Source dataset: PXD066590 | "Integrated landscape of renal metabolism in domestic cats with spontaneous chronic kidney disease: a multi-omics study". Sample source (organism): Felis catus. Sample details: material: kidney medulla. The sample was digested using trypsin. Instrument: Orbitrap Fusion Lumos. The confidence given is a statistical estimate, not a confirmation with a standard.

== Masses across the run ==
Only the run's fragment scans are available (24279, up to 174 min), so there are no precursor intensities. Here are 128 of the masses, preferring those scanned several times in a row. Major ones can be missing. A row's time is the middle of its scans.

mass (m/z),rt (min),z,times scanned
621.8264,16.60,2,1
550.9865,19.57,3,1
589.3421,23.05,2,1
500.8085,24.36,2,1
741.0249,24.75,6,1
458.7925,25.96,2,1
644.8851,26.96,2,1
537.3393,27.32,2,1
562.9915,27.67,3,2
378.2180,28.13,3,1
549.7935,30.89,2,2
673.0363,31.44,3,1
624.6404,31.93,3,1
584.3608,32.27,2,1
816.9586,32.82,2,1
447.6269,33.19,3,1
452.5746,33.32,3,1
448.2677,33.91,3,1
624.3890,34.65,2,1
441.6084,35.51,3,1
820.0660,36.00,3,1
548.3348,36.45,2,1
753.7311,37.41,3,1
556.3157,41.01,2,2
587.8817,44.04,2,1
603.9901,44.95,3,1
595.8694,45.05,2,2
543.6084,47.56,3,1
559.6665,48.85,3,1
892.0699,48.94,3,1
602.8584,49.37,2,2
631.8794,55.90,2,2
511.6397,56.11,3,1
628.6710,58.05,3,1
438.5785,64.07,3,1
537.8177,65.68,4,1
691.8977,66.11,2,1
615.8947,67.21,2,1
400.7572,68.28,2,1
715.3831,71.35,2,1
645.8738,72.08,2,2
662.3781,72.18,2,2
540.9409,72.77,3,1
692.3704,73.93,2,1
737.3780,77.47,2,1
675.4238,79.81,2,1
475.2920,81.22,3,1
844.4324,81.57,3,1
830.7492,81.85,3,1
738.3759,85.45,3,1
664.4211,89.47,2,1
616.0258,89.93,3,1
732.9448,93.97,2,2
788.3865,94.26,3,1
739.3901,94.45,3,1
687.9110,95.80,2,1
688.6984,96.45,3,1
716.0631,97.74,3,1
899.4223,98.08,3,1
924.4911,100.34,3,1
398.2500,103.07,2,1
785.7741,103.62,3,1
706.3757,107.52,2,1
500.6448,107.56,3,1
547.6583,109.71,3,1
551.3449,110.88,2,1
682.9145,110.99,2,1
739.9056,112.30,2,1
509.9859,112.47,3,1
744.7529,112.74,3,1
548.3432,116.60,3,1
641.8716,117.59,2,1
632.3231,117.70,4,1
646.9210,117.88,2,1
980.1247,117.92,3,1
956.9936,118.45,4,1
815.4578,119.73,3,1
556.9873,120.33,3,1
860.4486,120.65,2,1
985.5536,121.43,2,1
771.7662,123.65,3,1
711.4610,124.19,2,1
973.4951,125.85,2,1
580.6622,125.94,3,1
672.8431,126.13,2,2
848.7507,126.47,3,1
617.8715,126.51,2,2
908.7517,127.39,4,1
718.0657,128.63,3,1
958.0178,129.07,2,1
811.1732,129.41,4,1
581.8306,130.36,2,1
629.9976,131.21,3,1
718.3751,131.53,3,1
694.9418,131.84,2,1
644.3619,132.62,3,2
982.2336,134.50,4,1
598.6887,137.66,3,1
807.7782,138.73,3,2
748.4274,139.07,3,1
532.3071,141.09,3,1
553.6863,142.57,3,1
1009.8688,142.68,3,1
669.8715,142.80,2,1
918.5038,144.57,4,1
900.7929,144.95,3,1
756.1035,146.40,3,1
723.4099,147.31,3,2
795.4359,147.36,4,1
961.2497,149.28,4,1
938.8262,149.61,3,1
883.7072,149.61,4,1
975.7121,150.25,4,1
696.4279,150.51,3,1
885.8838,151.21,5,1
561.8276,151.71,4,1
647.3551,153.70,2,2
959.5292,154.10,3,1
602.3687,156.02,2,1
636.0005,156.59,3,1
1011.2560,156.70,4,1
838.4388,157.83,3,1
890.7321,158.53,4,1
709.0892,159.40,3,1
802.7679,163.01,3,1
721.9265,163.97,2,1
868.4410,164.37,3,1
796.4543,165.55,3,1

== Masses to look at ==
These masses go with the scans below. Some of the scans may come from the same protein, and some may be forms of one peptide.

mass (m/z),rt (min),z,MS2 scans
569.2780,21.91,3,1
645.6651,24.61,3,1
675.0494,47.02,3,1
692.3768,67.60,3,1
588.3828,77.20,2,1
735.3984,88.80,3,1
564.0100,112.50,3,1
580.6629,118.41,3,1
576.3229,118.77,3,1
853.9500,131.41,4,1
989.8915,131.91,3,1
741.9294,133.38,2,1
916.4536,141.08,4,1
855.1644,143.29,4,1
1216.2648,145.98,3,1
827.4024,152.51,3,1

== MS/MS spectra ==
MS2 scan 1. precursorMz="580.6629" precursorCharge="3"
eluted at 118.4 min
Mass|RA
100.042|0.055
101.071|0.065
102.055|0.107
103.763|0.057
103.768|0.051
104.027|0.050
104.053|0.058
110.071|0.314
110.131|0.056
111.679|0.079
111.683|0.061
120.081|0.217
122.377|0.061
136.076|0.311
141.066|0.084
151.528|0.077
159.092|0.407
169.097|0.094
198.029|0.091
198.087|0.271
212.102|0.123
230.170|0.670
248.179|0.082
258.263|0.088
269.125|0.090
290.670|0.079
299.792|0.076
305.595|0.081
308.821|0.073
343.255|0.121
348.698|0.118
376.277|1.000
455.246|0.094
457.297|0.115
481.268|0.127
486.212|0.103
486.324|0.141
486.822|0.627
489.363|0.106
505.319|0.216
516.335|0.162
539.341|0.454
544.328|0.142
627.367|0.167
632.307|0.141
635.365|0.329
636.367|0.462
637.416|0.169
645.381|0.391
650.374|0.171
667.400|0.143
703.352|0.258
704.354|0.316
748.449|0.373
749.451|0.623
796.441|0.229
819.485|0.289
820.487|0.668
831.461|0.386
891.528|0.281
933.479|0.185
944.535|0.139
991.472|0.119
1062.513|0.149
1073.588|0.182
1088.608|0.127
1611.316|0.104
Best hit: (tmt)-QVSTWIEQYK(tmt) 0.99
Interpreted peaks: y1 = 376.277, intact tag = 230.170, y2 = 539.341, imm W = 159.092, b4 = 645.381, b5 = 831.461, imm Y = 136.076, y5-H2O = 891.528, y4 = 796.441, b7 = 1073.588, y3-NH3 = 650.374, b4-H2O = 627.367, a3 = 516.335, y3 = 667.400, b3 = 544.328, b6 = 944.535, b2 = 457.297, imm E = 102.055, imm Q = 101.071

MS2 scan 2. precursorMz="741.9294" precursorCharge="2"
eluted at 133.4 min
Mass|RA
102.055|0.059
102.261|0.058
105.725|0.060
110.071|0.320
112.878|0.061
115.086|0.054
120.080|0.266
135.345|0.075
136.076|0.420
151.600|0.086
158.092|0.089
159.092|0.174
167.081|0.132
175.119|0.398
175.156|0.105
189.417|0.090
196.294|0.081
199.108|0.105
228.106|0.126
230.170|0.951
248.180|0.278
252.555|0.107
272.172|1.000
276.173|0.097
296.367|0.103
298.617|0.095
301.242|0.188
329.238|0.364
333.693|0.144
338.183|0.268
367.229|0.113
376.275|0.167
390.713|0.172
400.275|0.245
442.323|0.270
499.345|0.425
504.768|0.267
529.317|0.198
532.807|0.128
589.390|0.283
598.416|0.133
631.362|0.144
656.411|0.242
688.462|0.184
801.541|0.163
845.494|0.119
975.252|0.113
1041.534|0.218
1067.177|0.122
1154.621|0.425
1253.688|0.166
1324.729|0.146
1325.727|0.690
Best hit: (tmt)-VIFVISAGEYR 0.99
Interpreted peaks: intact tag = 230.170, y10 = 1154.621, imm Y = 136.076, y1 = 175.119, b1 = 329.238, b3 = 589.390, b2 = 442.323, y2 = 338.183, imm F = 120.080, y9 = 1041.534, a1 = 301.242, b4 = 688.462, b5 = 801.541, y1-NH3 = 158.092, imm E = 102.055

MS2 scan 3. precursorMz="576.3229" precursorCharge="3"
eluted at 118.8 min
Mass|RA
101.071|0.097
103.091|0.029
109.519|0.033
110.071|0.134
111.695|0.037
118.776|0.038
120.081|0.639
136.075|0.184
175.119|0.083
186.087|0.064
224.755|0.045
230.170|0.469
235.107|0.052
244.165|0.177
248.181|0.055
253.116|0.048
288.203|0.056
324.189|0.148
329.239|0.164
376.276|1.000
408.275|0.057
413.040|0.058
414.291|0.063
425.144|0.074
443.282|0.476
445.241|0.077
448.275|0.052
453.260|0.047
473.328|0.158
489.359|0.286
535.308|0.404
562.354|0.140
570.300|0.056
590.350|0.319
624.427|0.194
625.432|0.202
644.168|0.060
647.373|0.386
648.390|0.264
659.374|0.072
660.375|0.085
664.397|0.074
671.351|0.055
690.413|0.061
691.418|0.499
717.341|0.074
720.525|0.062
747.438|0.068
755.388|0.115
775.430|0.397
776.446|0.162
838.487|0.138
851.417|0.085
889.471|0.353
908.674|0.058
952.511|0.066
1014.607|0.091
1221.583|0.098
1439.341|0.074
Best hit: (tmt)-VNFGQNFDSLK(tmt) 0.99
Interpreted peaks: y1 = 376.276, imm F = 120.081, y4 = 691.418, b2 = 443.282, intact tag = 230.170, b5 = 775.430, b4 = 647.373, b6 = 889.471, b3 = 590.350, y2 = 489.359, b1 = 329.239, a3 = 562.354, y5 = 838.487, b9-NH3 = 1221.583, imm Q = 101.071, a5 = 747.438, internal-GQ = 186.087

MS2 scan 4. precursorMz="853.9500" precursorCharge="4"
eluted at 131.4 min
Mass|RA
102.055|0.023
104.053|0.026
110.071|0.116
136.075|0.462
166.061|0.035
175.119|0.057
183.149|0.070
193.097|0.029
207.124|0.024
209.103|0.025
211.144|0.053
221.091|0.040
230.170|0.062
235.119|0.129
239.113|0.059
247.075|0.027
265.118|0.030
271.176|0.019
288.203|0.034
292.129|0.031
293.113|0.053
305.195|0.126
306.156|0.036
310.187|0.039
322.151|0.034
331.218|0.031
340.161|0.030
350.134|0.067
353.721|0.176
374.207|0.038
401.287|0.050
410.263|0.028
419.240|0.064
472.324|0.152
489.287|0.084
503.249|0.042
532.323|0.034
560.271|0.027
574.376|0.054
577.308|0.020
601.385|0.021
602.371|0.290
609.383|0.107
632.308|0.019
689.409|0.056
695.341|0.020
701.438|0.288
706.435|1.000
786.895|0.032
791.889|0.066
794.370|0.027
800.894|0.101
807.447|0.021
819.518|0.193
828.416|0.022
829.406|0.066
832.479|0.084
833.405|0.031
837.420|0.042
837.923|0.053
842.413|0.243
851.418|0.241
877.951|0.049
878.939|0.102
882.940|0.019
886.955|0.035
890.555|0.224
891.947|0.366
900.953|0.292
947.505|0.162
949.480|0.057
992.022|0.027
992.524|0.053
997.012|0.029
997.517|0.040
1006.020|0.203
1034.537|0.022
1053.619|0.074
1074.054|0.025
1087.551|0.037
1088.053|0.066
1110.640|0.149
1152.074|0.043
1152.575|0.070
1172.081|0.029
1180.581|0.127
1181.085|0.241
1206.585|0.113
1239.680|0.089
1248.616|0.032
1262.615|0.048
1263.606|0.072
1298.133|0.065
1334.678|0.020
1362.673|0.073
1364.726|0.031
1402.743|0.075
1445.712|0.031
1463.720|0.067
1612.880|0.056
Best hit: (tmt)-TTGIVMDSGDGVTHTVPIYEGYALPHAILR 0.99
Interpreted peaks: y6 = 706.435, imm Y = 136.075, b16-H2O 2+ = 891.947, b16 2+ = 900.953, b4 = 602.371, b5 = 701.438, b15-H2O 2+ = 842.413, b15 2+ = 851.418, b21 2+ isotope = 1181.085, y8 = 890.555, b18 2+ = 1006.020, y7 = 819.518, y6 2+ = 353.721, b7 = 947.505, y4 = 472.324, y10 = 1110.640, internal-PH = 235.119, b21 2+ = 1180.581, y5 2+ = 305.195, imm H = 110.071, b10 = 1206.585, y5 = 609.383, b14 2+ = 800.894, y11 = 1239.680, b3 = 489.287, b6 = 832.479, y12 = 1402.743, y9 = 1053.619, b12 = 1362.673, b11 = 1263.606, b20 2+ isotope = 1152.575, internal-PI-CO = 183.149, b13 = 1463.720, internal-YEG = 350.134, b14-H2O 2+ = 791.889, b19 2+ isotope = 1088.053, internal-ALPH = 419.240, intact tag = 230.170, internal-TH = 239.113, y1 = 175.119, b17 2+ = 949.480, y6-NH3 = 689.409, y14 = 1612.880, a4 = 574.376, internal-YE = 293.113, internal-PI = 211.144, y3 = 401.287, b20 2+ = 1152.074, internal-PIYE = 503.249, b18-H2O 2+ isotope = 997.517, internal-GY = 221.091, internal-PIY = 374.207, b19 2+ = 1087.551, internal-PHA = 306.156, internal-THT-H2O = 322.151, y2 = 288.203, internal-PHAIL = 532.323, internal-GYA = 292.129, b1 = 331.218, b13-H2O = 1445.712, internal-THT = 340.161, internal-YE-CO = 265.118, b18-H2O 2+ = 997.012, internal-GY-CO = 193.097, y7 2+ = 410.263, internal-MD = 247.075, internal-PIYEG = 560.271, imm M = 104.053, internal-HA = 209.103, internal-PH-CO = 207.124, imm E = 102.055, b8 = 1034.537, a12 = 1334.678, y2-NH3 = 271.176

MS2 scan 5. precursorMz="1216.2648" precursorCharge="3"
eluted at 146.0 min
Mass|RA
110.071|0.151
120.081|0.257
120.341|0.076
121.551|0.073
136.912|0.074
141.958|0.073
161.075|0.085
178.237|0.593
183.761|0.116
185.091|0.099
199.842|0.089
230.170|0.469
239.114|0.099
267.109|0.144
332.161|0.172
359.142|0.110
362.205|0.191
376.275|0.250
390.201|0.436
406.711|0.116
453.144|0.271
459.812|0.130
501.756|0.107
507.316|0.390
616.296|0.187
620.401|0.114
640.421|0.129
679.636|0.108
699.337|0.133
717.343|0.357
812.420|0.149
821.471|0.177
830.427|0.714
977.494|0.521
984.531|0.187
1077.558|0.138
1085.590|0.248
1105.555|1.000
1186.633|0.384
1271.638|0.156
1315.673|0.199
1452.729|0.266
Best hit: (tmt)-C(cam)PETLFQPSFIGMESAGIHETTYNSIMK(tmt) 0.90
Interpreted peaks: b7 = 1105.555, b5 = 830.427, b6 = 977.494, intact tag = 230.170, b1 = 390.201, y2 = 507.316, y8 = 1186.633, b4 = 717.343, y10 = 1452.729, imm F = 120.081, y1 = 376.275, y7 = 1085.590, y9 = 1315.673, a1 = 362.205, y6 = 984.531, b3 = 616.296, y5 = 821.471, internal-PSF = 332.161, y21 2+ = 1271.638, imm H = 110.071, b5-H2O = 812.420, internal-HE = 267.109, a7 = 1077.558, b4-H2O = 699.337, y3 = 620.401, internal-HE-CO = 239.114, internal-PS = 185.091

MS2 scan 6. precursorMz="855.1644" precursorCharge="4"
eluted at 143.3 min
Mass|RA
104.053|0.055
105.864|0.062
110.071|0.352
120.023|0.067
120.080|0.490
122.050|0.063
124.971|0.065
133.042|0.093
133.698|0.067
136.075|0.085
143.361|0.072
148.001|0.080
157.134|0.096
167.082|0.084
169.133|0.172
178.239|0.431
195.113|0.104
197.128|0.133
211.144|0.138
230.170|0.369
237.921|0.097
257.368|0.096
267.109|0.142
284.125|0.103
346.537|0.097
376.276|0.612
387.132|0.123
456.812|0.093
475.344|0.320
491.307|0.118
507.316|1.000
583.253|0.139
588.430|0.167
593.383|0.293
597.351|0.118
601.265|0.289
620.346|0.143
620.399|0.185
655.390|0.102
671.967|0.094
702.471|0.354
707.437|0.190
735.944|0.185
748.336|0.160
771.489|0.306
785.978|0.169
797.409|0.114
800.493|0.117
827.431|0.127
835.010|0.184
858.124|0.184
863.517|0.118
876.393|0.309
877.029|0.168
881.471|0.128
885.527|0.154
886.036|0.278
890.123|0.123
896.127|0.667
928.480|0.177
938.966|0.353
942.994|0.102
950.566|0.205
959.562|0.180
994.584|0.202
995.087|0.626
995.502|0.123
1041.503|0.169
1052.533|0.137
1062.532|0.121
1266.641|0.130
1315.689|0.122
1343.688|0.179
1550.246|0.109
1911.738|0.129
Relative to scan 5, this peptide measures about 229.14 Da lighter. Shared peaks include scan 5's y1, y2, y3 and y9. Shifted by that mass: scan 5's b6 to 748.336, b7 to 876.393.
Best hit: C(cam)PETLFQPSFIGMESAGIHETTYNSIMK(tmt) 0.90
Interpreted peaks: y2 = 507.316, y1 = 376.276, imm F = 120.080, intact tag = 230.170, imm H = 110.071, b7 = 876.393, b5 = 601.265, y4 = 707.437, y3 = 620.399, b6 = 748.336, b5-H2O = 583.253, b3 = 387.132, y9 = 1315.689, a1 = 133.042, imm Y = 136.075, imm M = 104.053

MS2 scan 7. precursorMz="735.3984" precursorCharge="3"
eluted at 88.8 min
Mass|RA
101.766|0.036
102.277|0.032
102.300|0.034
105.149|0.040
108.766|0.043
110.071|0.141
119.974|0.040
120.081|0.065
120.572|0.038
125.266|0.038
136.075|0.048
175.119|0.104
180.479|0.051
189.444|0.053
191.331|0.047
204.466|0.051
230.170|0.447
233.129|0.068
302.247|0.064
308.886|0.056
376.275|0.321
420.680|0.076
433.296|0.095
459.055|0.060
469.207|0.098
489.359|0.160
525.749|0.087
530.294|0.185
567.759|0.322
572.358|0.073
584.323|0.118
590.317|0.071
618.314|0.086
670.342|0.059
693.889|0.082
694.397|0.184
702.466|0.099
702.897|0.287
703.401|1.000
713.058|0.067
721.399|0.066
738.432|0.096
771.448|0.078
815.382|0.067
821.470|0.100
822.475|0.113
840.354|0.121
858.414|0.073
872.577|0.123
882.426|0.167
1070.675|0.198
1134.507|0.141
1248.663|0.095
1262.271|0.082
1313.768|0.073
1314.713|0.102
Best hit: (tmt)-EC(cam)VYTHDPTGLNVLK(tmt) 0.99
Interpreted peaks: y11-H2O 2+ = 703.401, intact tag = 230.170, b7 2+ = 567.759, y1 = 376.275, y8 = 1070.675, b5 = 882.426, y2 = 489.359, b7 = 1134.507, imm H = 110.071, y6 = 872.577, y4 = 702.466, b3 = 618.314, b13 2+ = 858.414, a3 = 590.317, imm Y = 136.075

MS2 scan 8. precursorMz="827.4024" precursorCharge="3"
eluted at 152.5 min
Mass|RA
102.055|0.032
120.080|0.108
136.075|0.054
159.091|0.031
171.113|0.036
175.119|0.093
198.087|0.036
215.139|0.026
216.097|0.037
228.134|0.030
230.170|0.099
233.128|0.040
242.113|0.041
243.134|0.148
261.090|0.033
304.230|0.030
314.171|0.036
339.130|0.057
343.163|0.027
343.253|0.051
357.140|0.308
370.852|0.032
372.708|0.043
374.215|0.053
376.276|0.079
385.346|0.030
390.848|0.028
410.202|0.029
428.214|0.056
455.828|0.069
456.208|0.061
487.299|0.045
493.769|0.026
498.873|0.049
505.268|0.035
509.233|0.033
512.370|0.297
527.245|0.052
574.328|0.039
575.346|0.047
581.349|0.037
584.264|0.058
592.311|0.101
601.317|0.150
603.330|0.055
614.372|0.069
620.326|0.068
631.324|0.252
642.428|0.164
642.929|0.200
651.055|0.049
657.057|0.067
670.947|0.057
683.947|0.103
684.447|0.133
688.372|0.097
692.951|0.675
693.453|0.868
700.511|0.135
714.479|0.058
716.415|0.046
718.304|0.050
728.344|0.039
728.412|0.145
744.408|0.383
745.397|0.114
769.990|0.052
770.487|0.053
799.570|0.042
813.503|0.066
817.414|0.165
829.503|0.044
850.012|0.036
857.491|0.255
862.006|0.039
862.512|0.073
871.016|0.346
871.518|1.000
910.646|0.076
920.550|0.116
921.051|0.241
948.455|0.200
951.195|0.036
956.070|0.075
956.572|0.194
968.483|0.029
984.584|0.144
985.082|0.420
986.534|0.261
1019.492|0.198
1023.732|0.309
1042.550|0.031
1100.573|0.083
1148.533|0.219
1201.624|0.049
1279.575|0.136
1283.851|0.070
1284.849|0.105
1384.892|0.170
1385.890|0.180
Best hit: (tmt)-AGSGELLENTMEAMENSLAQR 0.99
Interpreted peaks: b6 = 744.408, b8 = 986.534, b7 = 857.491, b5 = 631.324, y10 = 1148.533, y8 = 948.455, y9 = 1019.492, y7 = 817.414, y11 = 1279.575, intact tag = 230.170, y6 = 688.372, y1 = 175.119, b9 = 1100.573, a5 = 603.330, y3 = 374.215, b10 = 1201.624, a6 = 716.415, y4 = 487.299, y5 = 574.328, imm E = 102.055

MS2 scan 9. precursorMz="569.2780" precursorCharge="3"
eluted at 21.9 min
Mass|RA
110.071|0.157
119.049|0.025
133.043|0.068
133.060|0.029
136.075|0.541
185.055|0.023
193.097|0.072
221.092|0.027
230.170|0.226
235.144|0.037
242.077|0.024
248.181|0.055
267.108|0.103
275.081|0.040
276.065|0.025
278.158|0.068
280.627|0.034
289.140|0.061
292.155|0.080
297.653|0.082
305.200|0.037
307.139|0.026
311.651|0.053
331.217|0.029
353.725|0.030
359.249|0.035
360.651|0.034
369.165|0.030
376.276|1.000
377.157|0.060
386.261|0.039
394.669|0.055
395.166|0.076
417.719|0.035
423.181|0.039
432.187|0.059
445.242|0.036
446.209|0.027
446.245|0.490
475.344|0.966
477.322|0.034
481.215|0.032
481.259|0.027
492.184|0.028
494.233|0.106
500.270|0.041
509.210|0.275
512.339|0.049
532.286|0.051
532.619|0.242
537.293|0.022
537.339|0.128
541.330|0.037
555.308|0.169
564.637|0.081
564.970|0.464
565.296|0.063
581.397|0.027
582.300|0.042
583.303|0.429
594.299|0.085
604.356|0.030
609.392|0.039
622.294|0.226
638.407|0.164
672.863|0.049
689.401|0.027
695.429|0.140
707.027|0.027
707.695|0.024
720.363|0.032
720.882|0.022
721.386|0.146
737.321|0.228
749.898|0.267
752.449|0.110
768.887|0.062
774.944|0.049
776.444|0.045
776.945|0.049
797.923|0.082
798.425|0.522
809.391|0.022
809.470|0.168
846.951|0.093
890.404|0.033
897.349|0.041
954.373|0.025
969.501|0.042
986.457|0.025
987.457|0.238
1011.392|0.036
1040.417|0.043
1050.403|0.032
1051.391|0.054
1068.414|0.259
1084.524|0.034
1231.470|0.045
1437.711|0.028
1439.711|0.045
Best hit: HEQNIDC(cam)GGGYVK(tmt) 0.99
Interpreted peaks: y1 = 376.276, y2 = 475.344, imm Y = 136.075, b4 = 509.210, b10 = 1068.414, b6 = 737.321, intact tag = 230.170, b5 = 622.294, y6 = 809.470, y3 = 638.407, imm H = 110.071, y4 = 695.429, y5 = 752.449, b2 = 267.108, a5 = 594.299, b3 = 395.166, internal-GY-CO = 193.097, imm C(cam) = 133.043, b3-H2O = 377.157, b10-NH3 = 1051.391, b5 2+ = 311.651, b11 = 1231.470, y11 = 1439.711, a10 = 1040.417, y7 = 969.501, b7 = 897.349, internal-C(cam)GG = 275.081, b9 = 1011.392, y1-NH3 = 359.249, b6-NH3 2+ = 360.651, y8 = 1084.524, b10-H2O = 1050.403, y11 2+ = 720.363, a4 = 481.215, b6 2+ = 369.165, b4-NH3 = 492.184, internal-GY = 221.092, b8 = 954.373, internal-DC(cam) = 276.065

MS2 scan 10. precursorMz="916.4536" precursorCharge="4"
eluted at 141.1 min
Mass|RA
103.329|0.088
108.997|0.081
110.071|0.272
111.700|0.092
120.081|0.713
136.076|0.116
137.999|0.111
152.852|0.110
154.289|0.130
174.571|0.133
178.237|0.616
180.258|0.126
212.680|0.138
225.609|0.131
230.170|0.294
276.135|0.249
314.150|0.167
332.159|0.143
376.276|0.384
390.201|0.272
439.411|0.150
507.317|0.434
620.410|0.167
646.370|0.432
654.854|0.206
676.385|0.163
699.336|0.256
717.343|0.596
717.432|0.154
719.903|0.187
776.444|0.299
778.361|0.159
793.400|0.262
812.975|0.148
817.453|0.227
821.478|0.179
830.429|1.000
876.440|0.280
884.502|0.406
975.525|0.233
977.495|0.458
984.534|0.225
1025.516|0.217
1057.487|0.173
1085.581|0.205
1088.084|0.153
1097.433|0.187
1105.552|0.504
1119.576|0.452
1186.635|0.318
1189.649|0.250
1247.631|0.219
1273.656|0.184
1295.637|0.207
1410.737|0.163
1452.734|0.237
Relative to scan 5, this peptide measures about 16.01 Da heavier. Recurring here: scan 5's b7, y1, y2, y5, y6, y7, y8 and y10.
Best hit: (tmt)-C(cam)PETLFQPSFIGM(ox)ESAGIHETTYNSIMK(tmt) 0.99
Interpreted peaks: b5 = 830.429, imm F = 120.081, b4 = 717.343, b7 = 1105.552, b6 = 977.495, y2 = 507.317, y1 = 376.276, y8 = 1186.635, intact tag = 230.170, b1 = 390.201, imm H = 110.071, b4-H2O = 699.336, internal-FQ = 276.135, y10 = 1452.734, y6 = 984.534, y7 = 1085.581, y5 = 821.478, internal-PSF-H2O = 314.150, internal-PSF = 332.159, imm Y = 136.076

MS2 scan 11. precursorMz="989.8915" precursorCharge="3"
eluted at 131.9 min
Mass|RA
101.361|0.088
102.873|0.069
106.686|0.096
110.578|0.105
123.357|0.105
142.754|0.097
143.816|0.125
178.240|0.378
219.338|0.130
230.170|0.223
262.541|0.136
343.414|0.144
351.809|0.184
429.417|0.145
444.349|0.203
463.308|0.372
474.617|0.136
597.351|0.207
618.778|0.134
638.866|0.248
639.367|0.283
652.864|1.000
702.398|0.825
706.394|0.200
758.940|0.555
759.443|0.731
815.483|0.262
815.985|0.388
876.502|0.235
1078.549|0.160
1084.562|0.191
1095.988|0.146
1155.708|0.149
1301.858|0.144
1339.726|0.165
Best hit: (tmt)-K(tmt)ESTSQGQVLLIFSDGLGGESK(tmt) 0.90
Interpreted peaks: b8 2+ = 652.864, b9 2+ = 702.398, b10 2+ isotope = 759.443, b10 2+ = 758.940, b11 2+ isotope = 815.985, y2 = 463.308, b11 2+ = 815.483, y7 = 876.502, intact tag = 230.170, y5 = 706.394, y9 = 1078.549

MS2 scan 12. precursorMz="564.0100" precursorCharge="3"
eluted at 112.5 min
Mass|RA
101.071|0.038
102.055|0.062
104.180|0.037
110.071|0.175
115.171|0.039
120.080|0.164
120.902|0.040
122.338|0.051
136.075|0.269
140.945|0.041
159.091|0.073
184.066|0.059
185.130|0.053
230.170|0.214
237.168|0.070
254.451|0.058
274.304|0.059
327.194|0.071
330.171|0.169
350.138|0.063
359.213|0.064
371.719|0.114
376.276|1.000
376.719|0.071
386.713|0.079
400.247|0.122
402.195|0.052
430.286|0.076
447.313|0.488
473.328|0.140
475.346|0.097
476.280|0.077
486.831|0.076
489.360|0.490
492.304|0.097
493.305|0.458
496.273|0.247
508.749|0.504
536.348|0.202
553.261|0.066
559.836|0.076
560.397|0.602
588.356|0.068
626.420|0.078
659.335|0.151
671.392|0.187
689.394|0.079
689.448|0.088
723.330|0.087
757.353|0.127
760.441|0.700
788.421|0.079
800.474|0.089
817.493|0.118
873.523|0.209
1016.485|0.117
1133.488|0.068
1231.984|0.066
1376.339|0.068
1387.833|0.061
Best hit: (tmt)-ISGTTALQEALK(tmt) 0.99
Interpreted peaks: y1 = 376.276, b6 = 760.441, y3 = 560.397, y2 = 489.360, intact tag = 230.170, b7 = 873.523, b5-H2O = 671.392, y5-H2O 2+ = 400.247, y5 = 817.493, y7-H2O 2+ = 492.304, y5-NH3 = 800.474, b2 = 430.286, b4 = 588.356, imm E = 102.055, internal-AL = 185.130, imm Q = 101.071

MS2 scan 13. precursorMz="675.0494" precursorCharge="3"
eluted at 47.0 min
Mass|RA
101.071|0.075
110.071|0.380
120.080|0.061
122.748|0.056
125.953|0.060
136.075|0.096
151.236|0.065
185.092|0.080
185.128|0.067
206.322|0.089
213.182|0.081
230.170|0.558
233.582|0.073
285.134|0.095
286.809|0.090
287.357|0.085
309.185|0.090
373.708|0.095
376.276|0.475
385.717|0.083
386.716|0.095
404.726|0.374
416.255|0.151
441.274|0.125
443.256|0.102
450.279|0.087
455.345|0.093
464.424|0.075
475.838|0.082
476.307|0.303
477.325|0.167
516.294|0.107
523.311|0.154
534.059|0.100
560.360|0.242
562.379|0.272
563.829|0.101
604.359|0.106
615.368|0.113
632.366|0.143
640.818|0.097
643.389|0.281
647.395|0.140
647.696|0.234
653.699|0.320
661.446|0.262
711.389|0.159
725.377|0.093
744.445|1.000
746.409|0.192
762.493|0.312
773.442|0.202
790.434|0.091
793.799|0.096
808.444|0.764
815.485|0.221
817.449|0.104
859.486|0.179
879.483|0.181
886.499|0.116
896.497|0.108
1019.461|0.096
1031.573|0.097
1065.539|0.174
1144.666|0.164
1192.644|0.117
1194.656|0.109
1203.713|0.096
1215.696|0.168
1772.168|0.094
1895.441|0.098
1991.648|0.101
Best hit: MQK(tmt)EITALAPSTM(ox)K(tmt) 0.99
Interpreted peaks: y5-CH4SO = 744.445, y5 = 808.444, intact tag = 230.170, y1 = 376.276, y5 2+ = 404.726, y3-CH4SO = 560.360, y6-CH4SO = 815.485, b4 = 746.409, y6 = 879.483, b5 = 859.486, b9 = 1215.696, b8 = 1144.666, y4 = 711.389, y2 = 523.311, y4-CH4SO = 647.395, internal-QK(tmt)E = 615.368, b7 2+ = 516.294, b8-H2O 2+ = 563.829, b7 = 1031.573, b4 2+ = 373.708, y5-H2O = 790.434, b3 2+ = 309.185, imm Q = 101.071

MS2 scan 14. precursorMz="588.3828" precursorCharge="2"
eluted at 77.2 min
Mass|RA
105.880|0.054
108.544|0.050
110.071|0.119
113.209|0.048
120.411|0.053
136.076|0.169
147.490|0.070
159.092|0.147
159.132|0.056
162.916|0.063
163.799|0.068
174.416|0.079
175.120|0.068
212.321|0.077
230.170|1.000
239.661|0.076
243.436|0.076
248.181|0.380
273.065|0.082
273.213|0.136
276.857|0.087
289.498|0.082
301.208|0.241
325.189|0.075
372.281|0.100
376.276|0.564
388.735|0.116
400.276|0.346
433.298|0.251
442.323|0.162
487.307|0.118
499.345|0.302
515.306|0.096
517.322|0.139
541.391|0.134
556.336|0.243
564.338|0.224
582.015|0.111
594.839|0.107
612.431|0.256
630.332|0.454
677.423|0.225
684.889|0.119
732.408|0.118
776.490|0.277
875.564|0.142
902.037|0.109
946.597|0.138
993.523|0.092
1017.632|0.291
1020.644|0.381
Best hit: (tmt)-AVVLMGK(tmt) 0.99
Interpreted peaks: intact tag = 230.170, y1 = 376.276, b2 = 400.276, b3 = 499.345, y5 = 776.490, b4 = 612.431, y2 = 433.298, b1 = 301.208, y4 = 677.423, y3 = 564.338, y6 = 875.564, a1 = 273.213, a2 = 372.281

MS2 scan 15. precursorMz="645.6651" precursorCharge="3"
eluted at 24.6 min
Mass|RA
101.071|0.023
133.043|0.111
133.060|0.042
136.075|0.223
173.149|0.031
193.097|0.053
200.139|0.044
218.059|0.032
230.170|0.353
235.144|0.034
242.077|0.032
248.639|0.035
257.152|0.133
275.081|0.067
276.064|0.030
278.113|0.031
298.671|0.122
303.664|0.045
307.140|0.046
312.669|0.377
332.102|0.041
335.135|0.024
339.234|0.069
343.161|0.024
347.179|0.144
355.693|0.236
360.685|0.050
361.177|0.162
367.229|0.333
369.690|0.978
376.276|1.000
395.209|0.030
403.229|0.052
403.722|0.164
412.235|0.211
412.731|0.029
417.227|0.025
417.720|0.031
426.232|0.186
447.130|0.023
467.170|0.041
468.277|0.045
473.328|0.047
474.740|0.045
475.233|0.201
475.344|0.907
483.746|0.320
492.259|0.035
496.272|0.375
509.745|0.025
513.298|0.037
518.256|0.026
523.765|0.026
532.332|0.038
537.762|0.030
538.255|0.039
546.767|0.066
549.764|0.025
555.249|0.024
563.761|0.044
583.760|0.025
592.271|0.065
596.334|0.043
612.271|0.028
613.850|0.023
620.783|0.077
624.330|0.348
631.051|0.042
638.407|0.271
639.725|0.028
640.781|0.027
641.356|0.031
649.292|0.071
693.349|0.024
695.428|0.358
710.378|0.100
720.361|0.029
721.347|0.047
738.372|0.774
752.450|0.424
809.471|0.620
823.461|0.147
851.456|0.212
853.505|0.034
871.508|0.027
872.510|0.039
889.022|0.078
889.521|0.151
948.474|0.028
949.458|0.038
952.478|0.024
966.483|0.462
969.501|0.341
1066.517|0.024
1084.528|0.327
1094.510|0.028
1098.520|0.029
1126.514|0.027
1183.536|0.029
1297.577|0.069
Against scan 9, this peptide measures about 229.16 Da heavier. The peaks in common include scan 9's y2, y3, y4, y5, y6, y7, y8 and y11 2+. Moved by the same mass, divided by the ion's charge: scan 9's b2 to 496.272, b3 to 624.330, b4 to 738.372, b5 to 851.456, b5 2+ to 426.232.
Best hit: (tmt)-HEQNIDC(cam)GGGYVK(tmt) 0.99
Interpreted peaks: y1 = 376.276, b4 2+ = 369.690, y2 = 475.344, b4 = 738.372, y6 = 809.471, b6 = 966.483, y5 = 752.450, b3 2+ = 312.669, b2 = 496.272, y4 = 695.428, intact tag = 230.170, b3 = 624.330, y7 = 969.501, b1 = 367.229, y8 = 1084.528, b6 2+ = 483.746, y3 = 638.407, imm Y = 136.075, b5 = 851.456, b6-NH3 2+ = 475.233, b5 2+ = 426.232, b4-NH3 2+ = 361.177, a5 = 823.461, imm C(cam) = 133.043, a4 = 710.378, b9 2+ = 620.783, b10 2+ = 649.292, a1 = 339.234, b10 = 1297.577, internal-C(cam)GG = 275.081, b8 2+ = 592.271, b4-H2O 2+ = 360.685, b4-NH3 = 721.347, a2 = 468.277, b6-H2O 2+ = 474.740, b3-H2O 2+ = 303.664, b7 2+ = 563.761, a3 = 596.334, internal-C(cam)GGG = 332.102, b6-NH3 = 949.458, b2 2+ = 248.639, internal-C(cam)G = 218.059, internal-GGY = 278.113, b5-NH3 2+ = 417.720, internal-DC(cam) = 276.064, b8 = 1183.536, a7 = 1098.520, y11 2+ = 720.361, b9-NH3 2+ = 612.271, b6-H2O = 948.474, b10-NH3 2+ = 640.781, b7 = 1126.514, b5-H2O 2+ = 417.227, b8-NH3 2+ = 583.760, internal-GGGY = 335.135, y8-H2O = 1066.517, y7-NH3 = 952.478, b7-NH3 2+ = 555.249, internal-NID = 343.161, imm Q = 101.071

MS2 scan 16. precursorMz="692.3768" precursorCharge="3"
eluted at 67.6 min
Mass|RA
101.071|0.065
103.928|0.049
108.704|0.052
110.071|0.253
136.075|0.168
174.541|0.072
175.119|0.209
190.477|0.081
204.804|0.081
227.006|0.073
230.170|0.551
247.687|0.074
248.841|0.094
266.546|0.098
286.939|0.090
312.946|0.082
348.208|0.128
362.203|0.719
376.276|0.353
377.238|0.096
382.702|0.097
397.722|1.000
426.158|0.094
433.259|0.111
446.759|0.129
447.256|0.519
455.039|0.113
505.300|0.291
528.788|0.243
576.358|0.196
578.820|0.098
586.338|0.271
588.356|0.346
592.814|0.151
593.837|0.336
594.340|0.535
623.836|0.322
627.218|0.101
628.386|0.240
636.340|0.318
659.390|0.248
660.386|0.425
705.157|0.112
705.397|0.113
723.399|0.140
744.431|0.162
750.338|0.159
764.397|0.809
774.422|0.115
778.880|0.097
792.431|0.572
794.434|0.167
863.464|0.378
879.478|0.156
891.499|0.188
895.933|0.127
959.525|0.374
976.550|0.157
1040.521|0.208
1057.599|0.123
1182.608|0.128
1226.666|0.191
Best hit: (tmt)-LDAGHAVYQVSEAEK(tmt) 0.99
Interpreted peaks: b6 2+ = 397.722, b5 2+ = 362.203, y5 = 792.431, intact tag = 230.170, b7 2+ = 447.256, y1 = 376.276, b4 = 586.338, imm H = 110.071, b8 2+ = 528.788, y3 = 576.358, y6 = 891.499, imm Y = 136.075, b6 = 794.434, b9 2+ = 592.814, b5 = 723.399, y5-H2O = 774.422, y4 = 705.397, imm Q = 101.071

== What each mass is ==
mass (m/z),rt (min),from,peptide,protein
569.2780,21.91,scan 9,HEQNIDC(cam)GGGYVK(tmt),CALR
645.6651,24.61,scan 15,(tmt)-HEQNIDC(cam)GGGYVK(tmt),CALR
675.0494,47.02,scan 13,MQK(tmt)EITALAPSTM(ox)K(tmt),ACTB
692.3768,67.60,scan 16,(tmt)-LDAGHAVYQVSEAEK(tmt),VWA8
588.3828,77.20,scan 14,(tmt)-AVVLMGK(tmt),RPLP0
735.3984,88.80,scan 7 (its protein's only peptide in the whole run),(tmt)-EC(cam)VYTHDPTGLNVLK(tmt),STAB1 (rests on one peptide)
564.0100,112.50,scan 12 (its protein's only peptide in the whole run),(tmt)-ISGTTALQEALK(tmt),CLIP1 (rests on one peptide)
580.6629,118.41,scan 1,(tmt)-QVSTWIEQYK(tmt),ACAD11
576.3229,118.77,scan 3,(tmt)-VNFGQNFDSLK(tmt),COL6A6
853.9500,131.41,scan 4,(tmt)-TTGIVMDSGDGVTHTVPIYEGYALPHAILR,ACTB
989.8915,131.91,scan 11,(tmt)-K(tmt)ESTSQGQVLLIFSDGLGGESK(tmt),COL6A6
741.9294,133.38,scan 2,(tmt)-VIFVISAGEYR,COL6A6
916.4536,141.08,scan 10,(tmt)-C(cam)PETLFQPSFIGM(ox)ESAGIHETTYNSIMK(tmt),a variant or close relative of ACTB
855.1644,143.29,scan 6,C(cam)PETLFQPSFIGMESAGIHETTYNSIMK(tmt),a variant or close relative of ACTB
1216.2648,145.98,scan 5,(tmt)-C(cam)PETLFQPSFIGMESAGIHETTYNSIMK(tmt),a variant or close relative of ACTB
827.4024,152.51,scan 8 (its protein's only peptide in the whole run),(tmt)-AGSGELLENTMEAMENSLAQR,TRIB1 (rests on one peptide)

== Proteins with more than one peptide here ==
- Scans 2, 3 and 11: 3 peptides of VWFA domain-containing protein (COL6A6, A0ABI7ZNB0). These scans cover residues 592-602, 1292-1313 and 2076-2086 of its 2607 residues.
- Scans 4, 5, 6, 10 and 13: 3 peptides of Actin, cytoplasmic 1 (ACTB, A0ABI7WIJ4) or of its close relatives.